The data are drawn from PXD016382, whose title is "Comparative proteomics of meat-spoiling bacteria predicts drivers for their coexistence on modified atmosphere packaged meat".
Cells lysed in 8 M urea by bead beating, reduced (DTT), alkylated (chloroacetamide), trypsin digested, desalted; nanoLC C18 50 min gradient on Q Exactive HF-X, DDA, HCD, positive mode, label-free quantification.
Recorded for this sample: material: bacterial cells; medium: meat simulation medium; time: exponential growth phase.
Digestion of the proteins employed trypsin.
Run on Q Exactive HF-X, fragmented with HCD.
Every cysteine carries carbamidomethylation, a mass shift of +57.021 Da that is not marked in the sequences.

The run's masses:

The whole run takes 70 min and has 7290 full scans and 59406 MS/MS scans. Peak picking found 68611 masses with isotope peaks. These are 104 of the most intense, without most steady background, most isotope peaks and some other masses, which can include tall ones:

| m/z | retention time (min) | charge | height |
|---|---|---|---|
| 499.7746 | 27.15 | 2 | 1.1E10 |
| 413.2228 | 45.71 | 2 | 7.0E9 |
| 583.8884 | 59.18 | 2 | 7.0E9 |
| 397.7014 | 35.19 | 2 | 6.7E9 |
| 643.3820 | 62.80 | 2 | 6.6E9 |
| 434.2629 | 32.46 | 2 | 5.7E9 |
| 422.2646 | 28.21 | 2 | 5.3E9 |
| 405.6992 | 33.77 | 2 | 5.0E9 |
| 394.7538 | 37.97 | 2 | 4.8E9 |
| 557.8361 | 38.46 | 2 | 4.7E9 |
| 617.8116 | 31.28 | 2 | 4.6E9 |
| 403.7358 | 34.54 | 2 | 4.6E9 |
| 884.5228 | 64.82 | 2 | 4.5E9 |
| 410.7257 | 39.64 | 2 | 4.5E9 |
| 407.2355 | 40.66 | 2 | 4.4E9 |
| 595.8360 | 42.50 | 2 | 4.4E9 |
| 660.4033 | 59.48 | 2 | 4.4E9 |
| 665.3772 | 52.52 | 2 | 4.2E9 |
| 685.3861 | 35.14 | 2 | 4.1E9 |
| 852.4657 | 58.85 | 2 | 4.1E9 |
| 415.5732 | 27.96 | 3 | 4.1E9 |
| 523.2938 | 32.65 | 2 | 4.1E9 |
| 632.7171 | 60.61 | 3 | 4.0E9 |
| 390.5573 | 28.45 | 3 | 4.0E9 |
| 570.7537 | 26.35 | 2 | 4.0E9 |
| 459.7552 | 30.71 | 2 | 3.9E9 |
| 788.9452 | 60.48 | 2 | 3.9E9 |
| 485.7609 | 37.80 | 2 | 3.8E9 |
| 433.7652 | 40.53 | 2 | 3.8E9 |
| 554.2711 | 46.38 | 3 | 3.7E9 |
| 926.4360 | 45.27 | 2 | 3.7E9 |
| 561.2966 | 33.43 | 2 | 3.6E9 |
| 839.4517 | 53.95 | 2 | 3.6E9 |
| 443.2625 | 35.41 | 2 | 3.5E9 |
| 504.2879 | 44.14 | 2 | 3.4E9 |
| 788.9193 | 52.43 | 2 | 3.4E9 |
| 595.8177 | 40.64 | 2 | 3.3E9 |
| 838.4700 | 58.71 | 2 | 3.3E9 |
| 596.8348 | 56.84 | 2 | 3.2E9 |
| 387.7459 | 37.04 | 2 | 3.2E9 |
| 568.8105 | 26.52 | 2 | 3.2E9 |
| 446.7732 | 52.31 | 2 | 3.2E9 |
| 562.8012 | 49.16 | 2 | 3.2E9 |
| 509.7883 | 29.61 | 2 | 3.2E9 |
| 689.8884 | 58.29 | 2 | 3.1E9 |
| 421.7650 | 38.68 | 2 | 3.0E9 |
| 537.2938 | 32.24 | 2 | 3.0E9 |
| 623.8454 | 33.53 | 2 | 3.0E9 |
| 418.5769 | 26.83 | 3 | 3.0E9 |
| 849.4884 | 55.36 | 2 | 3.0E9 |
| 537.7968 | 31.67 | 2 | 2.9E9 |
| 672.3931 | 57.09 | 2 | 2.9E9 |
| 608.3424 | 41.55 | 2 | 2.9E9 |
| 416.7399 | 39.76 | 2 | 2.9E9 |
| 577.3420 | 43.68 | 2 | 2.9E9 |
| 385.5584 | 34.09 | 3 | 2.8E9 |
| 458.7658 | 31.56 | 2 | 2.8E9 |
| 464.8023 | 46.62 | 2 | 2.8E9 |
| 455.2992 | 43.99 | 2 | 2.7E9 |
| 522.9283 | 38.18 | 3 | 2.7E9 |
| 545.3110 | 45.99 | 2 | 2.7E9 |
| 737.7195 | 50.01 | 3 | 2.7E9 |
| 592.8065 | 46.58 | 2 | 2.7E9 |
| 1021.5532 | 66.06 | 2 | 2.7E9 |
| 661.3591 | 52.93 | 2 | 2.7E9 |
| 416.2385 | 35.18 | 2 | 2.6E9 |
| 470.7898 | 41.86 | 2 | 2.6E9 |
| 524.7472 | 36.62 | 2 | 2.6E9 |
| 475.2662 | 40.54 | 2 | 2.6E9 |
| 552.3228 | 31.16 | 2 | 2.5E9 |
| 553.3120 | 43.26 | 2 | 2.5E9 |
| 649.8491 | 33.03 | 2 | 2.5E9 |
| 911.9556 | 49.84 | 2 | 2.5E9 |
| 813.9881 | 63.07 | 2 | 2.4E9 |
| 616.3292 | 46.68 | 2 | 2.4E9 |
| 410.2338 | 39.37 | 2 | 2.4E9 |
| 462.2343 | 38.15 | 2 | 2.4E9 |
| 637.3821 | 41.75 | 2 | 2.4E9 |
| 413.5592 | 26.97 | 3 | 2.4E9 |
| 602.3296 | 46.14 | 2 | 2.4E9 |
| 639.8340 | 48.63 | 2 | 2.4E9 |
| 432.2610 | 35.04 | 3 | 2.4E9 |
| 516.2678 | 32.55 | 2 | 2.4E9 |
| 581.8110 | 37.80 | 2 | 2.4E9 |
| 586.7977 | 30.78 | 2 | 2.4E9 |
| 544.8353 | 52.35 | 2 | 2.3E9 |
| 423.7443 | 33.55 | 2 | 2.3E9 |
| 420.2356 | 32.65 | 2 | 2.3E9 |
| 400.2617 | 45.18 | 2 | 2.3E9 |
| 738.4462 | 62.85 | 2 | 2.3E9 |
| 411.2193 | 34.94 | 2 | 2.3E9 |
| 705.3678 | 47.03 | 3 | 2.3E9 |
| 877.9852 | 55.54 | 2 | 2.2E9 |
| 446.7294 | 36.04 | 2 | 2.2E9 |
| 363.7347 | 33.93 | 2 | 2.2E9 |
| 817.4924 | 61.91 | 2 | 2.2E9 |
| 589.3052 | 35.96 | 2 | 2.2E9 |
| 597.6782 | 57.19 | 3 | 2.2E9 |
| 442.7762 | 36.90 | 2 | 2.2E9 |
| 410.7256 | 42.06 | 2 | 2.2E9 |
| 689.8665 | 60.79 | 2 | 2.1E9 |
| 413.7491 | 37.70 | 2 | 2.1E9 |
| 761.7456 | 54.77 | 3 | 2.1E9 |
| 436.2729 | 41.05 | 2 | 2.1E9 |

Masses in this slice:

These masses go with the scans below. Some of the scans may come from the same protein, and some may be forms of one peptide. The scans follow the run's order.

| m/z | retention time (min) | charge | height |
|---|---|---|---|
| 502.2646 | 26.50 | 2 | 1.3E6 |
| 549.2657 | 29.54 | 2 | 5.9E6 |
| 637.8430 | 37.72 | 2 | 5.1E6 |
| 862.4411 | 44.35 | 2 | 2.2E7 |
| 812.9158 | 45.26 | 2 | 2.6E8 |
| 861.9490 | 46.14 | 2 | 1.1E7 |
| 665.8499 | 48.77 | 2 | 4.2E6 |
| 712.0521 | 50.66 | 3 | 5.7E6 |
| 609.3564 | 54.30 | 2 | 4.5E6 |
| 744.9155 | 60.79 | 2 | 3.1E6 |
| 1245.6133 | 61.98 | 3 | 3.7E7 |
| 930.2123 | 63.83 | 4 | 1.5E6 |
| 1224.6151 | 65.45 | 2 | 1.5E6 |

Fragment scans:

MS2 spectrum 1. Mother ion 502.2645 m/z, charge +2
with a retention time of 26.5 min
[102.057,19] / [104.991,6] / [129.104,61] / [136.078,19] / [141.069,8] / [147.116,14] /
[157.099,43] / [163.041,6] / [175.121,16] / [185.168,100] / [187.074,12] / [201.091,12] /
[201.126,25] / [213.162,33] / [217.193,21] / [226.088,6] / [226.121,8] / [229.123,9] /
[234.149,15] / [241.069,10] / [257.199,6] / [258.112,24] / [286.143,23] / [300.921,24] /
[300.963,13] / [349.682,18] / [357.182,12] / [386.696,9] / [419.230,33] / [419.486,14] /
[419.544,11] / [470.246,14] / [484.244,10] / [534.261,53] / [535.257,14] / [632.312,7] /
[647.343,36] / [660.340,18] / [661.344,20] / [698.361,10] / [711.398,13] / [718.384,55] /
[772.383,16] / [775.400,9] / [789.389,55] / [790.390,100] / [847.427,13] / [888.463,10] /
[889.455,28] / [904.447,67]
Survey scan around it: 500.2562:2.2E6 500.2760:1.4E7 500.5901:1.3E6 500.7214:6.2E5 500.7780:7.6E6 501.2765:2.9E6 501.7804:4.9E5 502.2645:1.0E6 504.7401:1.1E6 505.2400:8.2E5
Assignments: 147.116 -> y1 +K; 234.149 -> y2 +S; 419.230 -> y5 +GGA; 534.261 -> y6 +D; 647.343 -> y7 +I; 718.384 -> y8 +A; 847.427 -> y9 +E; 904.447 -> y10 +G; 157.099 -> b2 +VG; 286.143 -> b3 +E; 357.182 -> b4 +A; 129.104 -> a2; 258.112 -> int GEA; 102.057 -> immonium E
Proposed peptide: VGEAIDGGASK
Confidence in the match: confident
Runners-up: none in contention
Protein: Cell wall protein (CNY62_07705, A0A1D2LPM3)

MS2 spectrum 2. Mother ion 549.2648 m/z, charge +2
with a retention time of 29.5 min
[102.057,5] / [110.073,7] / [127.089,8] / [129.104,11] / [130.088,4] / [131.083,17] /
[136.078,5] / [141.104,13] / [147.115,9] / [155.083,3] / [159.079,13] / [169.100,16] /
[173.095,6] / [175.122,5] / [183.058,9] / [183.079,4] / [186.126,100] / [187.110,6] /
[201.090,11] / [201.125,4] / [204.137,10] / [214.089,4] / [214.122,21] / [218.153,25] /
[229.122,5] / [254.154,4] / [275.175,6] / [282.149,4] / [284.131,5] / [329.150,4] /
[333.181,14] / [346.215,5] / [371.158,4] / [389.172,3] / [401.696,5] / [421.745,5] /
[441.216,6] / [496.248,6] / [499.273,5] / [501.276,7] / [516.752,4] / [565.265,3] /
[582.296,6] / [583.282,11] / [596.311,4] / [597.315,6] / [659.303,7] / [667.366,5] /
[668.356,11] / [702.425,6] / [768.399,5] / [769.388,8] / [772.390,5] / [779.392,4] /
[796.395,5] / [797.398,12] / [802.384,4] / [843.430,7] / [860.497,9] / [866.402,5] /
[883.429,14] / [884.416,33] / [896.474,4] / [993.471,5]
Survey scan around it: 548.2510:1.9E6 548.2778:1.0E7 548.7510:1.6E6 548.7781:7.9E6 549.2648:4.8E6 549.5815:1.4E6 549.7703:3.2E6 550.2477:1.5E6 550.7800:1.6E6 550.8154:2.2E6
Assignments: 147.115 -> y1 +K; 218.153 -> y2 +A; 333.181 -> y3 +N[Deamidated]; 496.248 -> y4 +Y; 583.282 -> y5 +S; 769.388 -> y7 +SV; 884.416 -> y8 +D; 214.122 -> b2 +NV; 329.150 -> b3 +D; 129.104 -> y1-H2O; 130.088 -> y1-NH3; 201.125 -> y2-NH3; 565.265 -> y5-H2O; 866.402 -> y8-H2O; 186.126 -> a2; 169.100 -> int SV-H2O; 187.110 -> int SV; 389.172 -> int DSVS; 136.078 -> immonium Y
Proposed peptide: NVDSVSYN[Deamidated]AK
Confidence in the match: confident
Runners-up: none in contention
Protein: Cell division protein FtsX (ftsX, A0A2X0RF48)

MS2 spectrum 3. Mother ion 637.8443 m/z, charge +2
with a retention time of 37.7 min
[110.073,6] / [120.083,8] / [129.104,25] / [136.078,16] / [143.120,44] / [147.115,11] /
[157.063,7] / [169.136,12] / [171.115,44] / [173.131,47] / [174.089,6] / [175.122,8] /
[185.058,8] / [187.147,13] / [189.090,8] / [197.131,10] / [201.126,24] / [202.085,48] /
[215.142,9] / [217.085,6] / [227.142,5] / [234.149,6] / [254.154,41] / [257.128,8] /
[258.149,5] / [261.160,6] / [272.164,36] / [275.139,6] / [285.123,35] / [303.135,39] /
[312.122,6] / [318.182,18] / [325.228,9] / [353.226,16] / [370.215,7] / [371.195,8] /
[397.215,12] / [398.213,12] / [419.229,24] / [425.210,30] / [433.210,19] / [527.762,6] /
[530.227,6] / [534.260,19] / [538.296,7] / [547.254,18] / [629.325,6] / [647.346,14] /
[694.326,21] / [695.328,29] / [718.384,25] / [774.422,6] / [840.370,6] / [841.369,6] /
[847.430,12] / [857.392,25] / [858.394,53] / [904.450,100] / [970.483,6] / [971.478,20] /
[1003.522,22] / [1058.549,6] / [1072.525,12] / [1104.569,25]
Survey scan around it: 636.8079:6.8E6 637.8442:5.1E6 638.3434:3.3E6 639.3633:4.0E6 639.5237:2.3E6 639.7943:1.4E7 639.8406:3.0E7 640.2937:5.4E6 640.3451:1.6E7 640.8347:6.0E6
Relative to scan 1, this peptide measures about 271.16 Da heavier. The peaks in common include that scan's y1, y2, y5, y6, y7, y8, y9 and y10.
Assignments: 147.115 -> y1 +K; 234.149 -> y2 +S; 419.229 -> y5 +GGA; 534.260 -> y6 +D; 647.346 -> y7 +I; 718.384 -> y8 +A; 847.430 -> y9 +E; 904.450 -> y10 +G; 1003.522 -> y11 +V; 1104.569 -> y12 +T; 171.115 -> b2 +AV; 272.164 -> b3 +T; 129.104 -> y1-H2O; 254.154 -> b3-H2O; 353.226 -> b4-H2O; 143.120 -> a2; 629.325 -> parent-NH3²⁺; 258.149 -> int TVG; 371.195 -> int GEAI
Proposed peptide: AVTVGEAIDGGASK
Confidence in the match: confident
Runners-up: none in contention
Protein: Cell wall protein (CNY62_07705, A0A1D2LPM3)

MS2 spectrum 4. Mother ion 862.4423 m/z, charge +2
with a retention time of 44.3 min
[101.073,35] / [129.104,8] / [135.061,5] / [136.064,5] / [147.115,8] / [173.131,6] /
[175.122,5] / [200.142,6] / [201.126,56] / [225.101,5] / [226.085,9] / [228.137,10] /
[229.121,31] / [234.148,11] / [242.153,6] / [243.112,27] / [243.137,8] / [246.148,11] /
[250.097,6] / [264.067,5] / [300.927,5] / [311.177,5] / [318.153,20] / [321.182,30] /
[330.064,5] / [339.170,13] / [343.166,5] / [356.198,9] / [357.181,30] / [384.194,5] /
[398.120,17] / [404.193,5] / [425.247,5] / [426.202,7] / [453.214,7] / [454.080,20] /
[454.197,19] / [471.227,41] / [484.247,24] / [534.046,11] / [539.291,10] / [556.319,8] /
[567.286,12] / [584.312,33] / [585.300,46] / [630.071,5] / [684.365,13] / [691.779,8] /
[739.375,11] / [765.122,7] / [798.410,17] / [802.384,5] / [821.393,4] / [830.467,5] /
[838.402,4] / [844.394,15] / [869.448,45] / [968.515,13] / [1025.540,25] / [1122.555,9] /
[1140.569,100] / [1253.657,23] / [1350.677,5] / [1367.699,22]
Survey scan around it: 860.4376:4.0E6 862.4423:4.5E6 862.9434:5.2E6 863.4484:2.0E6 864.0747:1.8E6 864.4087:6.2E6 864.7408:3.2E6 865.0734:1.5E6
Assignments: 147.115 -> y1 +K; 234.148 -> y2 +S; 321.182 -> y3 +S; 484.247 -> y4 +Y; 585.300 -> y5 +T; 684.365 -> y6 +V; 798.410 -> y7 +N; 869.448 -> y8 +A; 968.515 -> y9 +V; 1025.540 -> y10 +G; 1140.569 -> y11 +N[Deamidated]; 1253.657 -> y12 +L; 1367.699 -> y13 +N; 229.121 -> b2 +DL; 357.181 -> b3 +Q; 471.227 -> b4 +N; 584.312 -> b5 +L; 129.104 -> y1-H2O; 1350.677 -> y13-NH3; 739.375 -> y14-H2O²⁺; 339.170 -> b3-H2O; 453.214 -> b4-H2O; 454.197 -> b4-NH3; 567.286 -> b5-NH3; 838.402 -> b8-NH3; 1122.555 -> b11-NH3; 201.126 -> a2; 556.319 -> a5; 200.142 -> int NL-CO; 228.137 -> int NL; 242.153 -> int LQ; 243.112 -> int QN; 343.166 -> int NLN[Deamidated]; 356.198 -> int LQN; 101.073 -> immonium Q
Proposed peptide: DLQNLN[Deamidated]GVANVTYSSK
Confidence in the match: confident
Runners-up: none in contention
Protein: Cell division protein FtsX (ftsX, A0A2X0RF48)

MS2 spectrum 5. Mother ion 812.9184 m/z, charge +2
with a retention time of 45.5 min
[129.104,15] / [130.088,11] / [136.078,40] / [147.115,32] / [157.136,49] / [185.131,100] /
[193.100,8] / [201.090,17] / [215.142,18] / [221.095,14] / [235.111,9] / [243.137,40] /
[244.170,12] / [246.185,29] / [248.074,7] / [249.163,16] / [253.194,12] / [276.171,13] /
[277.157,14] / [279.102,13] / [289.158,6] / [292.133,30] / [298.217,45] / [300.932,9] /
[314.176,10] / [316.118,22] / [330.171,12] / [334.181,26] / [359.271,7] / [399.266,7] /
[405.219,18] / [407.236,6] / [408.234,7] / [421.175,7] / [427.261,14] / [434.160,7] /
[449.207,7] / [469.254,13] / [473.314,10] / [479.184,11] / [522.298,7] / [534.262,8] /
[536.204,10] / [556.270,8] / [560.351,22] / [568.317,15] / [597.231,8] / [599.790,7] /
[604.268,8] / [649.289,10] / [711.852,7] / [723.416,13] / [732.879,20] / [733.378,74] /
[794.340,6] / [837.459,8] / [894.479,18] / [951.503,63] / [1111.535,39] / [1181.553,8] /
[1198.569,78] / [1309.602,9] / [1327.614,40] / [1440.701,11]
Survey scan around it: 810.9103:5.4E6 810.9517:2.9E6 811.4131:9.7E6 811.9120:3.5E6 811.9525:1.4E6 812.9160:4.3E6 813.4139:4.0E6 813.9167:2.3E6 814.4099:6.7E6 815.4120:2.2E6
Assignments: 147.115 -> y1 +K; 246.185 -> y2 +V; 359.271 -> y3 +I; 473.314 -> y4 +N; 560.351 -> y5 +S; 723.416 -> y6 +Y; 837.459 -> y7 +N; 894.479 -> y8 +G; 951.503 -> y9 +G; 1111.535 -> y10 +C; 556.270 -> y10²⁺; 1198.569 -> y11 +S; 599.790 -> y11²⁺; 1327.614 -> y12 +E; 1440.701 -> y13 +L; 185.131 -> b2 +AL; 298.217 -> b3 +L; 427.261 -> b4 +E; 129.104 -> y1-H2O; 130.088 -> y1-NH3; 1181.553 -> y11-NH3; 1309.602 -> y12-H2O; 711.852 -> y13-H2O²⁺; 157.136 -> a2; 399.266 -> a4; 215.142 -> int LE-CO; 243.137 -> int LE; 248.074 -> int SC; 330.171 -> int LES; 136.078 -> immonium Y
Proposed peptide: ALLESCGGNYSNIVK
Confidence in the match: confident
Runners-up: none in contention
Protein: RidA family protein (CNY62_01245, A0A1D2LZJ1)

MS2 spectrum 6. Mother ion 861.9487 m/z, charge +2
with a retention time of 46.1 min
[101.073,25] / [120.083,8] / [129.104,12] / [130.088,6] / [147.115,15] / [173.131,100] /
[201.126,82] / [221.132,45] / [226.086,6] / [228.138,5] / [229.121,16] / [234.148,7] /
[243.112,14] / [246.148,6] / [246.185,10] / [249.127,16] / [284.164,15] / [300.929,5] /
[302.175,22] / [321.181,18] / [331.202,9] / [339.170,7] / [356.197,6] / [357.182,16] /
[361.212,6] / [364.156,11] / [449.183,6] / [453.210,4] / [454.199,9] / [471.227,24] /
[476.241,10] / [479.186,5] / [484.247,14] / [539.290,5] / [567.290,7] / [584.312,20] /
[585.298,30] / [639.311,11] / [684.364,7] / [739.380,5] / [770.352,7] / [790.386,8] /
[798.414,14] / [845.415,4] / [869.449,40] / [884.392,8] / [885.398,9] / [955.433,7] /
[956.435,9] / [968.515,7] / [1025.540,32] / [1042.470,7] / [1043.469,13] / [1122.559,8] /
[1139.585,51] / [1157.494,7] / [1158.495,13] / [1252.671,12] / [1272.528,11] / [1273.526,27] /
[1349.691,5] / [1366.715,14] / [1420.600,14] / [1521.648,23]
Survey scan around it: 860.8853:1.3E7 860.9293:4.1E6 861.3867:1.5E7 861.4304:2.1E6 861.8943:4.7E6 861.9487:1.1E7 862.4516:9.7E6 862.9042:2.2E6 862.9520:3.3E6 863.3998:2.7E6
Compared with scan 4, this peptide measures about 0.99 Da lighter. Recurring here: scan 4's y3, y4, y5, y6, y7, y8, y9 and y10. Moved by the same mass: scan 4's y11 to 1139.585, y12 to 1252.671, y13 to 1366.715.
Assignments: 147.115 -> y1 +K; 234.148 -> y2 +S; 321.181 -> y3 +S; 484.247 -> y4 +Y; 585.298 -> y5 +T; 684.364 -> y6 +V; 798.414 -> y7 +N; 869.449 -> y8 +A; 968.515 -> y9 +V; 1025.540 -> y10 +G; 1139.585 -> y11 +N; 1252.671 -> y12 +L; 1366.715 -> y13 +N; 229.121 -> b2 +DL; 357.182 -> b3 +Q; 471.227 -> b4 +N; 584.312 -> b5 +L; 129.104 -> y1-H2O; 130.088 -> y1-NH3; 1122.559 -> y11-NH3; 1349.691 -> y13-NH3; 739.380 -> y14-NH3²⁺; 339.170 -> b3-H2O; 454.199 -> b4-NH3; 567.290 -> b5-NH3; 201.126 -> a2; 228.138 -> int NL; 243.112 -> int QN; 356.197 -> int LQN; 101.073 -> immonium Q
Proposed peptide: DLQNLNGVANVTYSSK
Confidence in the match: confident
Runners-up: none in contention
Protein: Cell division protein FtsX (ftsX, A0A2X0RF48)

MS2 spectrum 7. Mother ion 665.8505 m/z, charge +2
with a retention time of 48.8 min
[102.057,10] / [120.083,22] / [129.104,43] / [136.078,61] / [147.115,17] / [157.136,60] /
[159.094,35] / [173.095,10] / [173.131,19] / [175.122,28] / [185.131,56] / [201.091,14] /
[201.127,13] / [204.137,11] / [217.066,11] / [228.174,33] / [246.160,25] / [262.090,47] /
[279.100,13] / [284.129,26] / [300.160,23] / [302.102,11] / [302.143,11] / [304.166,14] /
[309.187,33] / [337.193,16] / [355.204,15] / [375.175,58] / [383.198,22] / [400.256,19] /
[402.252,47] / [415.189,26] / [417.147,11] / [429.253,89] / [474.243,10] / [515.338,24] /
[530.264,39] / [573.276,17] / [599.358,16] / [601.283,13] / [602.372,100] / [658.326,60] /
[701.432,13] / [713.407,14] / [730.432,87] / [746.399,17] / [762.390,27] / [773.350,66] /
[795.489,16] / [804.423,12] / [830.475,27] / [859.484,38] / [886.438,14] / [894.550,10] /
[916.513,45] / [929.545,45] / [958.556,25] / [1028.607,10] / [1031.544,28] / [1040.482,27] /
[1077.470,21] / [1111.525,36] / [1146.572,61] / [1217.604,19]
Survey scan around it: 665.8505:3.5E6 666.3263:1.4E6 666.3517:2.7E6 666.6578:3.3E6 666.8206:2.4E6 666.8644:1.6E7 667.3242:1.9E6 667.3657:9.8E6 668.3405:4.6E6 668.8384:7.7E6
Assignments: 175.122 -> y1 +R; 246.160 -> y2 +A; 402.252 -> y4 +GV; 515.338 -> y5 +L; 602.372 -> y6 +S; 730.432 -> y7 +Q; 916.513 -> y8 +W; 1031.544 -> y9 +D; 1146.572 -> y10 +D; 1217.604 -> y11 +A; 185.131 -> b2 +LA; 300.160 -> b3 +D; 415.189 -> b4 +D; 713.407 -> y7-NH3; 157.136 -> a2; 302.102 -> int ADD; 417.147 -> int DDW; 159.094 -> immonium W
Proposed peptide: LADDWQSLGVAR
Confidence in the match: confident
Runners-up: none in contention
Protein: Cell wall protein (CNY62_07705, A0A1D2LPM3)
Looks chimeric with: KGFAEASAYDAIDGAPEER [z=3] - 304.166 -> y2; 530.264 -> y4; 658.326 -> y6; 762.390 -> b8; 773.350 -> y7; 886.438 -> y8; 1040.482 -> b10; 1111.525 -> b11

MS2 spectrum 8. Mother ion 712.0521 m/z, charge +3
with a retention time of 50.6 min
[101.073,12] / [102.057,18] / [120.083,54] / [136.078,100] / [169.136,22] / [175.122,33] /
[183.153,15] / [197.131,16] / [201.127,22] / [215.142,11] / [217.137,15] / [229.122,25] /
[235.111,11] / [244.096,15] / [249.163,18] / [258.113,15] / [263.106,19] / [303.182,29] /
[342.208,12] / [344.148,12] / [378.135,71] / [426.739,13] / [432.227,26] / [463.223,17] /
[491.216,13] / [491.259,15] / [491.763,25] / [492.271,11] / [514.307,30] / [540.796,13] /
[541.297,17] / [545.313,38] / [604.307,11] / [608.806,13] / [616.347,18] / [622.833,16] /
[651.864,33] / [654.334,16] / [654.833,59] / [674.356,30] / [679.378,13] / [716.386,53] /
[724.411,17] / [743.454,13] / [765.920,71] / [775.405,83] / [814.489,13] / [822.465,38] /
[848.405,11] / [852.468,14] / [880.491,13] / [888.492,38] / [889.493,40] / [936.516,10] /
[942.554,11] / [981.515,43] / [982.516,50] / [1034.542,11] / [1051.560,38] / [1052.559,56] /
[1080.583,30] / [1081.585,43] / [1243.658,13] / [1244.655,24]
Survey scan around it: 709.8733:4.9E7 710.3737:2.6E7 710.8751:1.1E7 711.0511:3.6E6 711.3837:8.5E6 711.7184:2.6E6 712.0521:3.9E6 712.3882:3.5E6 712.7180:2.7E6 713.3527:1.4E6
Assignments: 175.122 -> y1 +R; 514.307 -> y4 +PLE; 743.454 -> y6 +TK; 814.489 -> y7 +A; 942.554 -> y8 +Q; 616.347 -> y11²⁺ +STT; 651.864 -> y12²⁺ +A; 716.386 -> y13²⁺ +E; 765.920 -> y14²⁺ +V; 822.465 -> y15²⁺ +L; 936.516 -> y17²⁺ +DL; 263.106 -> b2 +FD; 378.135 -> b3 +D; 491.216 -> b4 +L; 604.307 -> b5 +L; 235.111 -> a2; 463.223 -> a4; 342.208 -> int DLL; 344.148 -> int DDL; 101.073 -> immonium Q; 102.057 -> immonium E; 120.083 -> immonium F
Proposed peptide: FDDLLVEASTTQATKPLER
Confidence in the match: confident
Runners-up: none in contention
Protein: Peptide ABC transporter substrate-binding protein (BTBSAS_40076, A0A1D2L3X5)

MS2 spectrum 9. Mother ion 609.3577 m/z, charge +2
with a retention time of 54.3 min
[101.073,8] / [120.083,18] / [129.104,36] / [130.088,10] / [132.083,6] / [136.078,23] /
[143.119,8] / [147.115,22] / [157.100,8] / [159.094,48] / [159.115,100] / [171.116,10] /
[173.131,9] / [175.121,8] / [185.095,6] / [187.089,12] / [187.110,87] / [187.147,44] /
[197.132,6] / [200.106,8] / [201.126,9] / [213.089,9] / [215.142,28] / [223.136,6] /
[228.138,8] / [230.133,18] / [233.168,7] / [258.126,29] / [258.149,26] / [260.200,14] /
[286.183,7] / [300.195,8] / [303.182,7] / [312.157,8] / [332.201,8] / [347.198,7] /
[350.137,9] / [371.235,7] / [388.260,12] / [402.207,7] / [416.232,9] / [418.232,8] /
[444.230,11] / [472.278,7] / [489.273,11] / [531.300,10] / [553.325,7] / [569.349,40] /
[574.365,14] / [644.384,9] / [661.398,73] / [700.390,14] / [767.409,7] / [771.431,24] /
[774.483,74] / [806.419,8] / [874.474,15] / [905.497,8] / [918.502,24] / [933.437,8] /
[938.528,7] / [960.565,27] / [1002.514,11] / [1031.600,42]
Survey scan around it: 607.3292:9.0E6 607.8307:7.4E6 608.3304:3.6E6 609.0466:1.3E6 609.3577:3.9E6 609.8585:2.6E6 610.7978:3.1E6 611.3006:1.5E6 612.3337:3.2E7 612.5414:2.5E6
Assignments: 147.115 -> y1 +K; 260.200 -> y2 +L; 388.260 -> y3 +Q; 574.365 -> y5 +SV; 661.398 -> y6 +S; 774.483 -> y7 +L; 960.565 -> y8 +W; 1031.600 -> y9 +A; 187.110 -> b2 +SV; 258.149 -> b3 +A; 444.230 -> b4 +W; 129.104 -> y1-H2O; 130.088 -> y1-NH3; 371.235 -> y3-NH3; 472.278 -> y8-NH3²⁺; 159.115 -> a2; 416.232 -> a4; 143.119 -> int VA-CO; 171.116 -> int VA; 173.131 -> int LS-CO; 201.126 -> int LS; 228.138 -> int VQ; 230.133 -> int AW-CO; 258.126 -> int AW; 402.207 -> int SSVQ; 101.073 -> immonium Q; 159.094 -> immonium W
Proposed peptide: SVAWLSSVQLK
Confidence in the match: confident
Runners-up: none in contention
Protein: Cell wall protein (CNY62_07705, A0A1D2LPM3)

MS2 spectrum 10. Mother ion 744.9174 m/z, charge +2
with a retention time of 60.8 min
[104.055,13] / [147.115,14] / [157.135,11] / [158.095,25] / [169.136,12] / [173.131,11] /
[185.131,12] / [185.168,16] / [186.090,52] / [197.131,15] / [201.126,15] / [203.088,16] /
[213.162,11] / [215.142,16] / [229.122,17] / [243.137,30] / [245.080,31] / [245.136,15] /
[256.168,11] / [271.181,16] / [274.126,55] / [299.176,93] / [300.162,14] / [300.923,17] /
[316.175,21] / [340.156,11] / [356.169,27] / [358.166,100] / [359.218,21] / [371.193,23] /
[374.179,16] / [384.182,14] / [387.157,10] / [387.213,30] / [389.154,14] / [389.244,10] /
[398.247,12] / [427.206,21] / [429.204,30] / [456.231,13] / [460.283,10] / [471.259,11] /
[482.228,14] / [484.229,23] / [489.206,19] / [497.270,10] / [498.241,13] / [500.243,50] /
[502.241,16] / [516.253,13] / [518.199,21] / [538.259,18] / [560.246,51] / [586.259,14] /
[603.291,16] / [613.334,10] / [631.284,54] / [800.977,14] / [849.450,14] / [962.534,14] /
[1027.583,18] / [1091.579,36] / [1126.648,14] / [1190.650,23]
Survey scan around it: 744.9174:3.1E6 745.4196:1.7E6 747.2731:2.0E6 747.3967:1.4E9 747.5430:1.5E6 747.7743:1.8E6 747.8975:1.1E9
Assignments: 147.115 -> y1 +K; 389.244 -> y3 +EI; 460.283 -> y4 +A; 849.450 -> y7 +EM[Oxidation]I; 962.534 -> y8 +I; 1091.579 -> y9 +E; 1190.650 -> y10 +V; 186.090 -> b2 +NA; 299.176 -> b3 +L; 398.247 -> b4 +V; 1027.583 -> y9-CH4SO; 1126.648 -> y10-CH4SO; 158.095 -> a2; 271.181 -> a3; 104.055 -> immonium M
Proposed peptide: NALVEIEM[Oxidation]IAEIK
Confidence in the match: confident
Runners-up: none in contention
Protein: RidA family protein (CNY62_01245, A0A1D2LZJ1)

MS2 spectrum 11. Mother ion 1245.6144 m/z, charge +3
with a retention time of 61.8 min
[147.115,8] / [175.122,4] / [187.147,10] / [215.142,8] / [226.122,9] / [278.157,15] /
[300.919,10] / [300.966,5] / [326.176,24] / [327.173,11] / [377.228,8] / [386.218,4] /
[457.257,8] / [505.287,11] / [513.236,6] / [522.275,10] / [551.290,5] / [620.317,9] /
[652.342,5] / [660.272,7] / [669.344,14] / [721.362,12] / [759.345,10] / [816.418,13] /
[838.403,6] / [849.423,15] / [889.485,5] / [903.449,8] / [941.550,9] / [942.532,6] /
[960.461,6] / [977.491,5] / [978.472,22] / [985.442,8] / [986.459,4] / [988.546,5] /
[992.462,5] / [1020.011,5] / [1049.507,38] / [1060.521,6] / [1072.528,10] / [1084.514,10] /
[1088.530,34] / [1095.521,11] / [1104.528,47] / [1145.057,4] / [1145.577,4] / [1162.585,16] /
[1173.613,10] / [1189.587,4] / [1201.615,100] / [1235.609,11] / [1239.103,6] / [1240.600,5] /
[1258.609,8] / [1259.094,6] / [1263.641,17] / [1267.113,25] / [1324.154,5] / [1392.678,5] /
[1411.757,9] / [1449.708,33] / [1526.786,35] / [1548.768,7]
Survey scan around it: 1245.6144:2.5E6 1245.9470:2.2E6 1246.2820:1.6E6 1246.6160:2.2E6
Assignments: 147.115 -> y1 +K; 278.157 -> y2 +M; 377.228 -> y3 +V; 505.287 -> y4 +Q; 620.317 -> y5 +D; 721.362 -> y6 +T; 849.423 -> y7 +Q; 978.472 -> y8 +E; 1049.507 -> y9 +A; 1162.585 -> y10 +I; 1263.641 -> y11 +T; 1392.678 -> y12 +E; 1449.708 -> y13 +G; 1548.768 -> y14 +V; 1104.528 -> y20²⁺; 1267.113 -> y23²⁺ +PLD; 522.275 -> b5; 669.344 -> b6 +F; 816.418 -> b7 +F; 903.449 -> b8 +S; 960.461 -> b9 +G; 1088.530 -> b10 +Q; 1201.615 -> b11 +I; 1411.757 -> b13 +PL; 1526.786 -> b14 +D; 1020.011 -> b19²⁺; 1145.577 -> y10-NH3; 1072.528 -> y20-CH4SO²⁺; 1095.521 -> y20-H2O²⁺; 1258.609 -> y23-NH3²⁺; 1084.514 -> b20-H2O²⁺; 1173.613 -> a11; 187.147 -> int TI-CO; 215.142 -> int TI; 226.122 -> int PQ; 326.176 -> int PLD; 327.173 -> int PQT; 513.236 -> int PQTGE; 551.290 -> int PLDPQ; 652.342 -> int PLDPQT; 660.272 -> int PQTGEM[Oxidation]
Proposed peptide: VGDLHFFSGQIPLDPQTGEM[Oxidation]VGETIAEQTDQVMK as its M+1 isotope
Confidence in the match: confident
Runners-up: none in contention
Protein: RidA family protein (CNY62_01245, A0A1D2LZJ1)

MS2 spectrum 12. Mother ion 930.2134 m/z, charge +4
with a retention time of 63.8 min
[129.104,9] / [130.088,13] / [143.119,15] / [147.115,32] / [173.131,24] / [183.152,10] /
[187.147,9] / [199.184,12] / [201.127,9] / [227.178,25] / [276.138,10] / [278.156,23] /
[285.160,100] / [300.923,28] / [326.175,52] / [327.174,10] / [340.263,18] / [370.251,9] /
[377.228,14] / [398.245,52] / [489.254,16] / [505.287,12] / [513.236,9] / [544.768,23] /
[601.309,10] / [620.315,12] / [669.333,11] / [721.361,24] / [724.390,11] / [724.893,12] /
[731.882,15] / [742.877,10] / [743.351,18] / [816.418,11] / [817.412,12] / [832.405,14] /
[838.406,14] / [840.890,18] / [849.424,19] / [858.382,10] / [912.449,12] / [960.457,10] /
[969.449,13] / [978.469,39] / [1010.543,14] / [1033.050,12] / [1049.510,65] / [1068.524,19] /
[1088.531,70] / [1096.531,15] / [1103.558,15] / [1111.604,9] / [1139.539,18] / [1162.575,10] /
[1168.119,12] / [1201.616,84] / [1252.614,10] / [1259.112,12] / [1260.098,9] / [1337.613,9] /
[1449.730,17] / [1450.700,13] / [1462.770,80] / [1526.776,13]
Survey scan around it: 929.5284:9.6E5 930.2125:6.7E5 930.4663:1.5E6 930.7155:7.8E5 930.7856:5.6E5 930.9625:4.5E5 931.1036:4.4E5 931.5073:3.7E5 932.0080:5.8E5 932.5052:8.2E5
Assignments: 147.115 -> y1 +K; 278.156 -> y2 +M; 377.228 -> y3 +V; 505.287 -> y4 +Q; 620.315 -> y5 +D; 721.361 -> y6 +T; 849.424 -> y7 +Q; 978.469 -> y8 +E; 1049.510 -> y9 +A; 1162.575 -> y10 +I; 1096.531 -> y20²⁺; 1259.112 -> y23²⁺ +PLD; 669.333 -> b6; 816.418 -> b7 +F; 960.457 -> b9 +SG; 1088.531 -> b10 +Q; 544.768 -> b10²⁺; 1201.616 -> b11 +I; 601.309 -> b11²⁺; 1526.776 -> b14 +PLD; 130.088 -> y1-NH3; 832.405 -> y7-NH3; 326.175 -> b6-H2O²⁺; 129.104 -> a2; 513.236 -> int PQTGE
Proposed peptide: VGDLHFFSGQIPLDPQTGEMVGETIAEQTDQVMK
Confidence in the match: probable
Runners-up: none in contention
Protein: RidA family protein (CNY62_01245, A0A1D2LZJ1)

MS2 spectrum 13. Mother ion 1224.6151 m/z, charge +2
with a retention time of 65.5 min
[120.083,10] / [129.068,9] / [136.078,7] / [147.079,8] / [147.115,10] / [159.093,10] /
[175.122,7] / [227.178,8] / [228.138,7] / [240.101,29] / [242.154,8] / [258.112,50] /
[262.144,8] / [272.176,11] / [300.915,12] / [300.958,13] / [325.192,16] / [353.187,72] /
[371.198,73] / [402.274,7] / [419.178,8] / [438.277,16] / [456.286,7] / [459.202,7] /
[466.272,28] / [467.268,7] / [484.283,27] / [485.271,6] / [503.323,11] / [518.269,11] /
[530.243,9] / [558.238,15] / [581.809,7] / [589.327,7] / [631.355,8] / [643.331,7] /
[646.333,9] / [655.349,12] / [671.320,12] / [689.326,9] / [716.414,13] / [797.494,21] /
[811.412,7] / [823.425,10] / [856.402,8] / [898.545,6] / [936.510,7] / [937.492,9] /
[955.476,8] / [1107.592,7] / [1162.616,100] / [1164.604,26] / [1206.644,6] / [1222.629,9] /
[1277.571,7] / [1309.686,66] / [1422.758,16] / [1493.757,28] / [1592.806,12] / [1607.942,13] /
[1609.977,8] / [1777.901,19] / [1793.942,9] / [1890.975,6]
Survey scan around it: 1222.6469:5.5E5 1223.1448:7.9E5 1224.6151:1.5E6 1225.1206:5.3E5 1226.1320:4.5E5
Assignments: 147.115 -> y1 +K; 402.274 -> y4 +ALA; 503.323 -> y5 +T; 1107.592 -> y11; 1222.629 -> y12 +D; 1493.757 -> y15 +GDV; 1592.806 -> y16 +V; 1777.901 -> y19 +GGA; 1890.975 -> y20 +L; 558.238 -> b6; 671.320 -> b7 +L; 856.402 -> b10 +GGA; 955.476 -> b11 +V; 823.425 -> y17-H2O²⁺; 937.492 -> y20-NH3²⁺; 530.243 -> a6; 159.093 -> immonium W
Proposed peptide: ADGGWALGGAVGDVDMTGMAITALAK
Confidence in the match: probable
Runners-up: none in contention
Protein: Cell wall protein (CNY62_07705, A0A1D2LPM3)

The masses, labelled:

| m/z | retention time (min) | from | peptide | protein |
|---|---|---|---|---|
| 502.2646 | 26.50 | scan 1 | VGEAIDGGASK | Cell wall protein (A0A1D2LPM3) |
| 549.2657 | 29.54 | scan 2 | NVDSVSYN[Deamidated]AK | ftsX |
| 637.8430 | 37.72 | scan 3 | AVTVGEAIDGGASK | Cell wall protein (A0A1D2LPM3) |
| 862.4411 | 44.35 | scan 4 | DLQNLN[Deamidated]GVANVTYSSK | ftsX |
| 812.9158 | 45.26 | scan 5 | ALLESCGGNYSNIVK | RidA family protein (A0A1D2LZJ1) |
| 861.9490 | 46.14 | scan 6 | DLQNLNGVANVTYSSK | ftsX |
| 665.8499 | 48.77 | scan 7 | LADDWQSLGVAR | Cell wall protein (A0A1D2LPM3) |
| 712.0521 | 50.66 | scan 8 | FDDLLVEASTTQATKPLER | Peptide ABC transporter substrate-binding protein (A0A1D2L3X5) |
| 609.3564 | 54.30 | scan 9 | SVAWLSSVQLK | Cell wall protein (A0A1D2LPM3) |
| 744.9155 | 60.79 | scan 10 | NALVEIEM[Oxidation]IAEIK | RidA family protein (A0A1D2LZJ1) |
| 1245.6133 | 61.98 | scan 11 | VGDLHFFSGQIPLDPQTGEM[Oxidation]VGETIAEQTDQVMK as its M+1 isotope | RidA family protein (A0A1D2LZJ1) |
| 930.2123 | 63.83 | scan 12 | VGDLHFFSGQIPLDPQTGEMVGETIAEQTDQVMK | RidA family protein (A0A1D2LZJ1) |
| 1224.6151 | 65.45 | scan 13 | ADGGWALGGAVGDVDMTGMAITALAK | Cell wall protein (A0A1D2LPM3) |

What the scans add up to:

- Scans 1, 3, 7, 9 and 13: 5 peptides of Cell wall protein (CNY62_07705, A0A1D2LPM3). These scans cover residues 31-44, 51-62, 172-197 and 211-221 of its 498 residues.
- Scans 2, 4 and 6: 2 peptides of Cell division protein FtsX (ftsX, A0A2X0RF48). These scans cover residues 82-97 and 147-156 of its 296 residues.
- Scans 5, 10, 11 and 12: 3 peptides of RidA family protein (CNY62_01245, A0A1D2LZJ1). These scans cover residues 22-55, 59-73 and 113-125 of its 126 residues.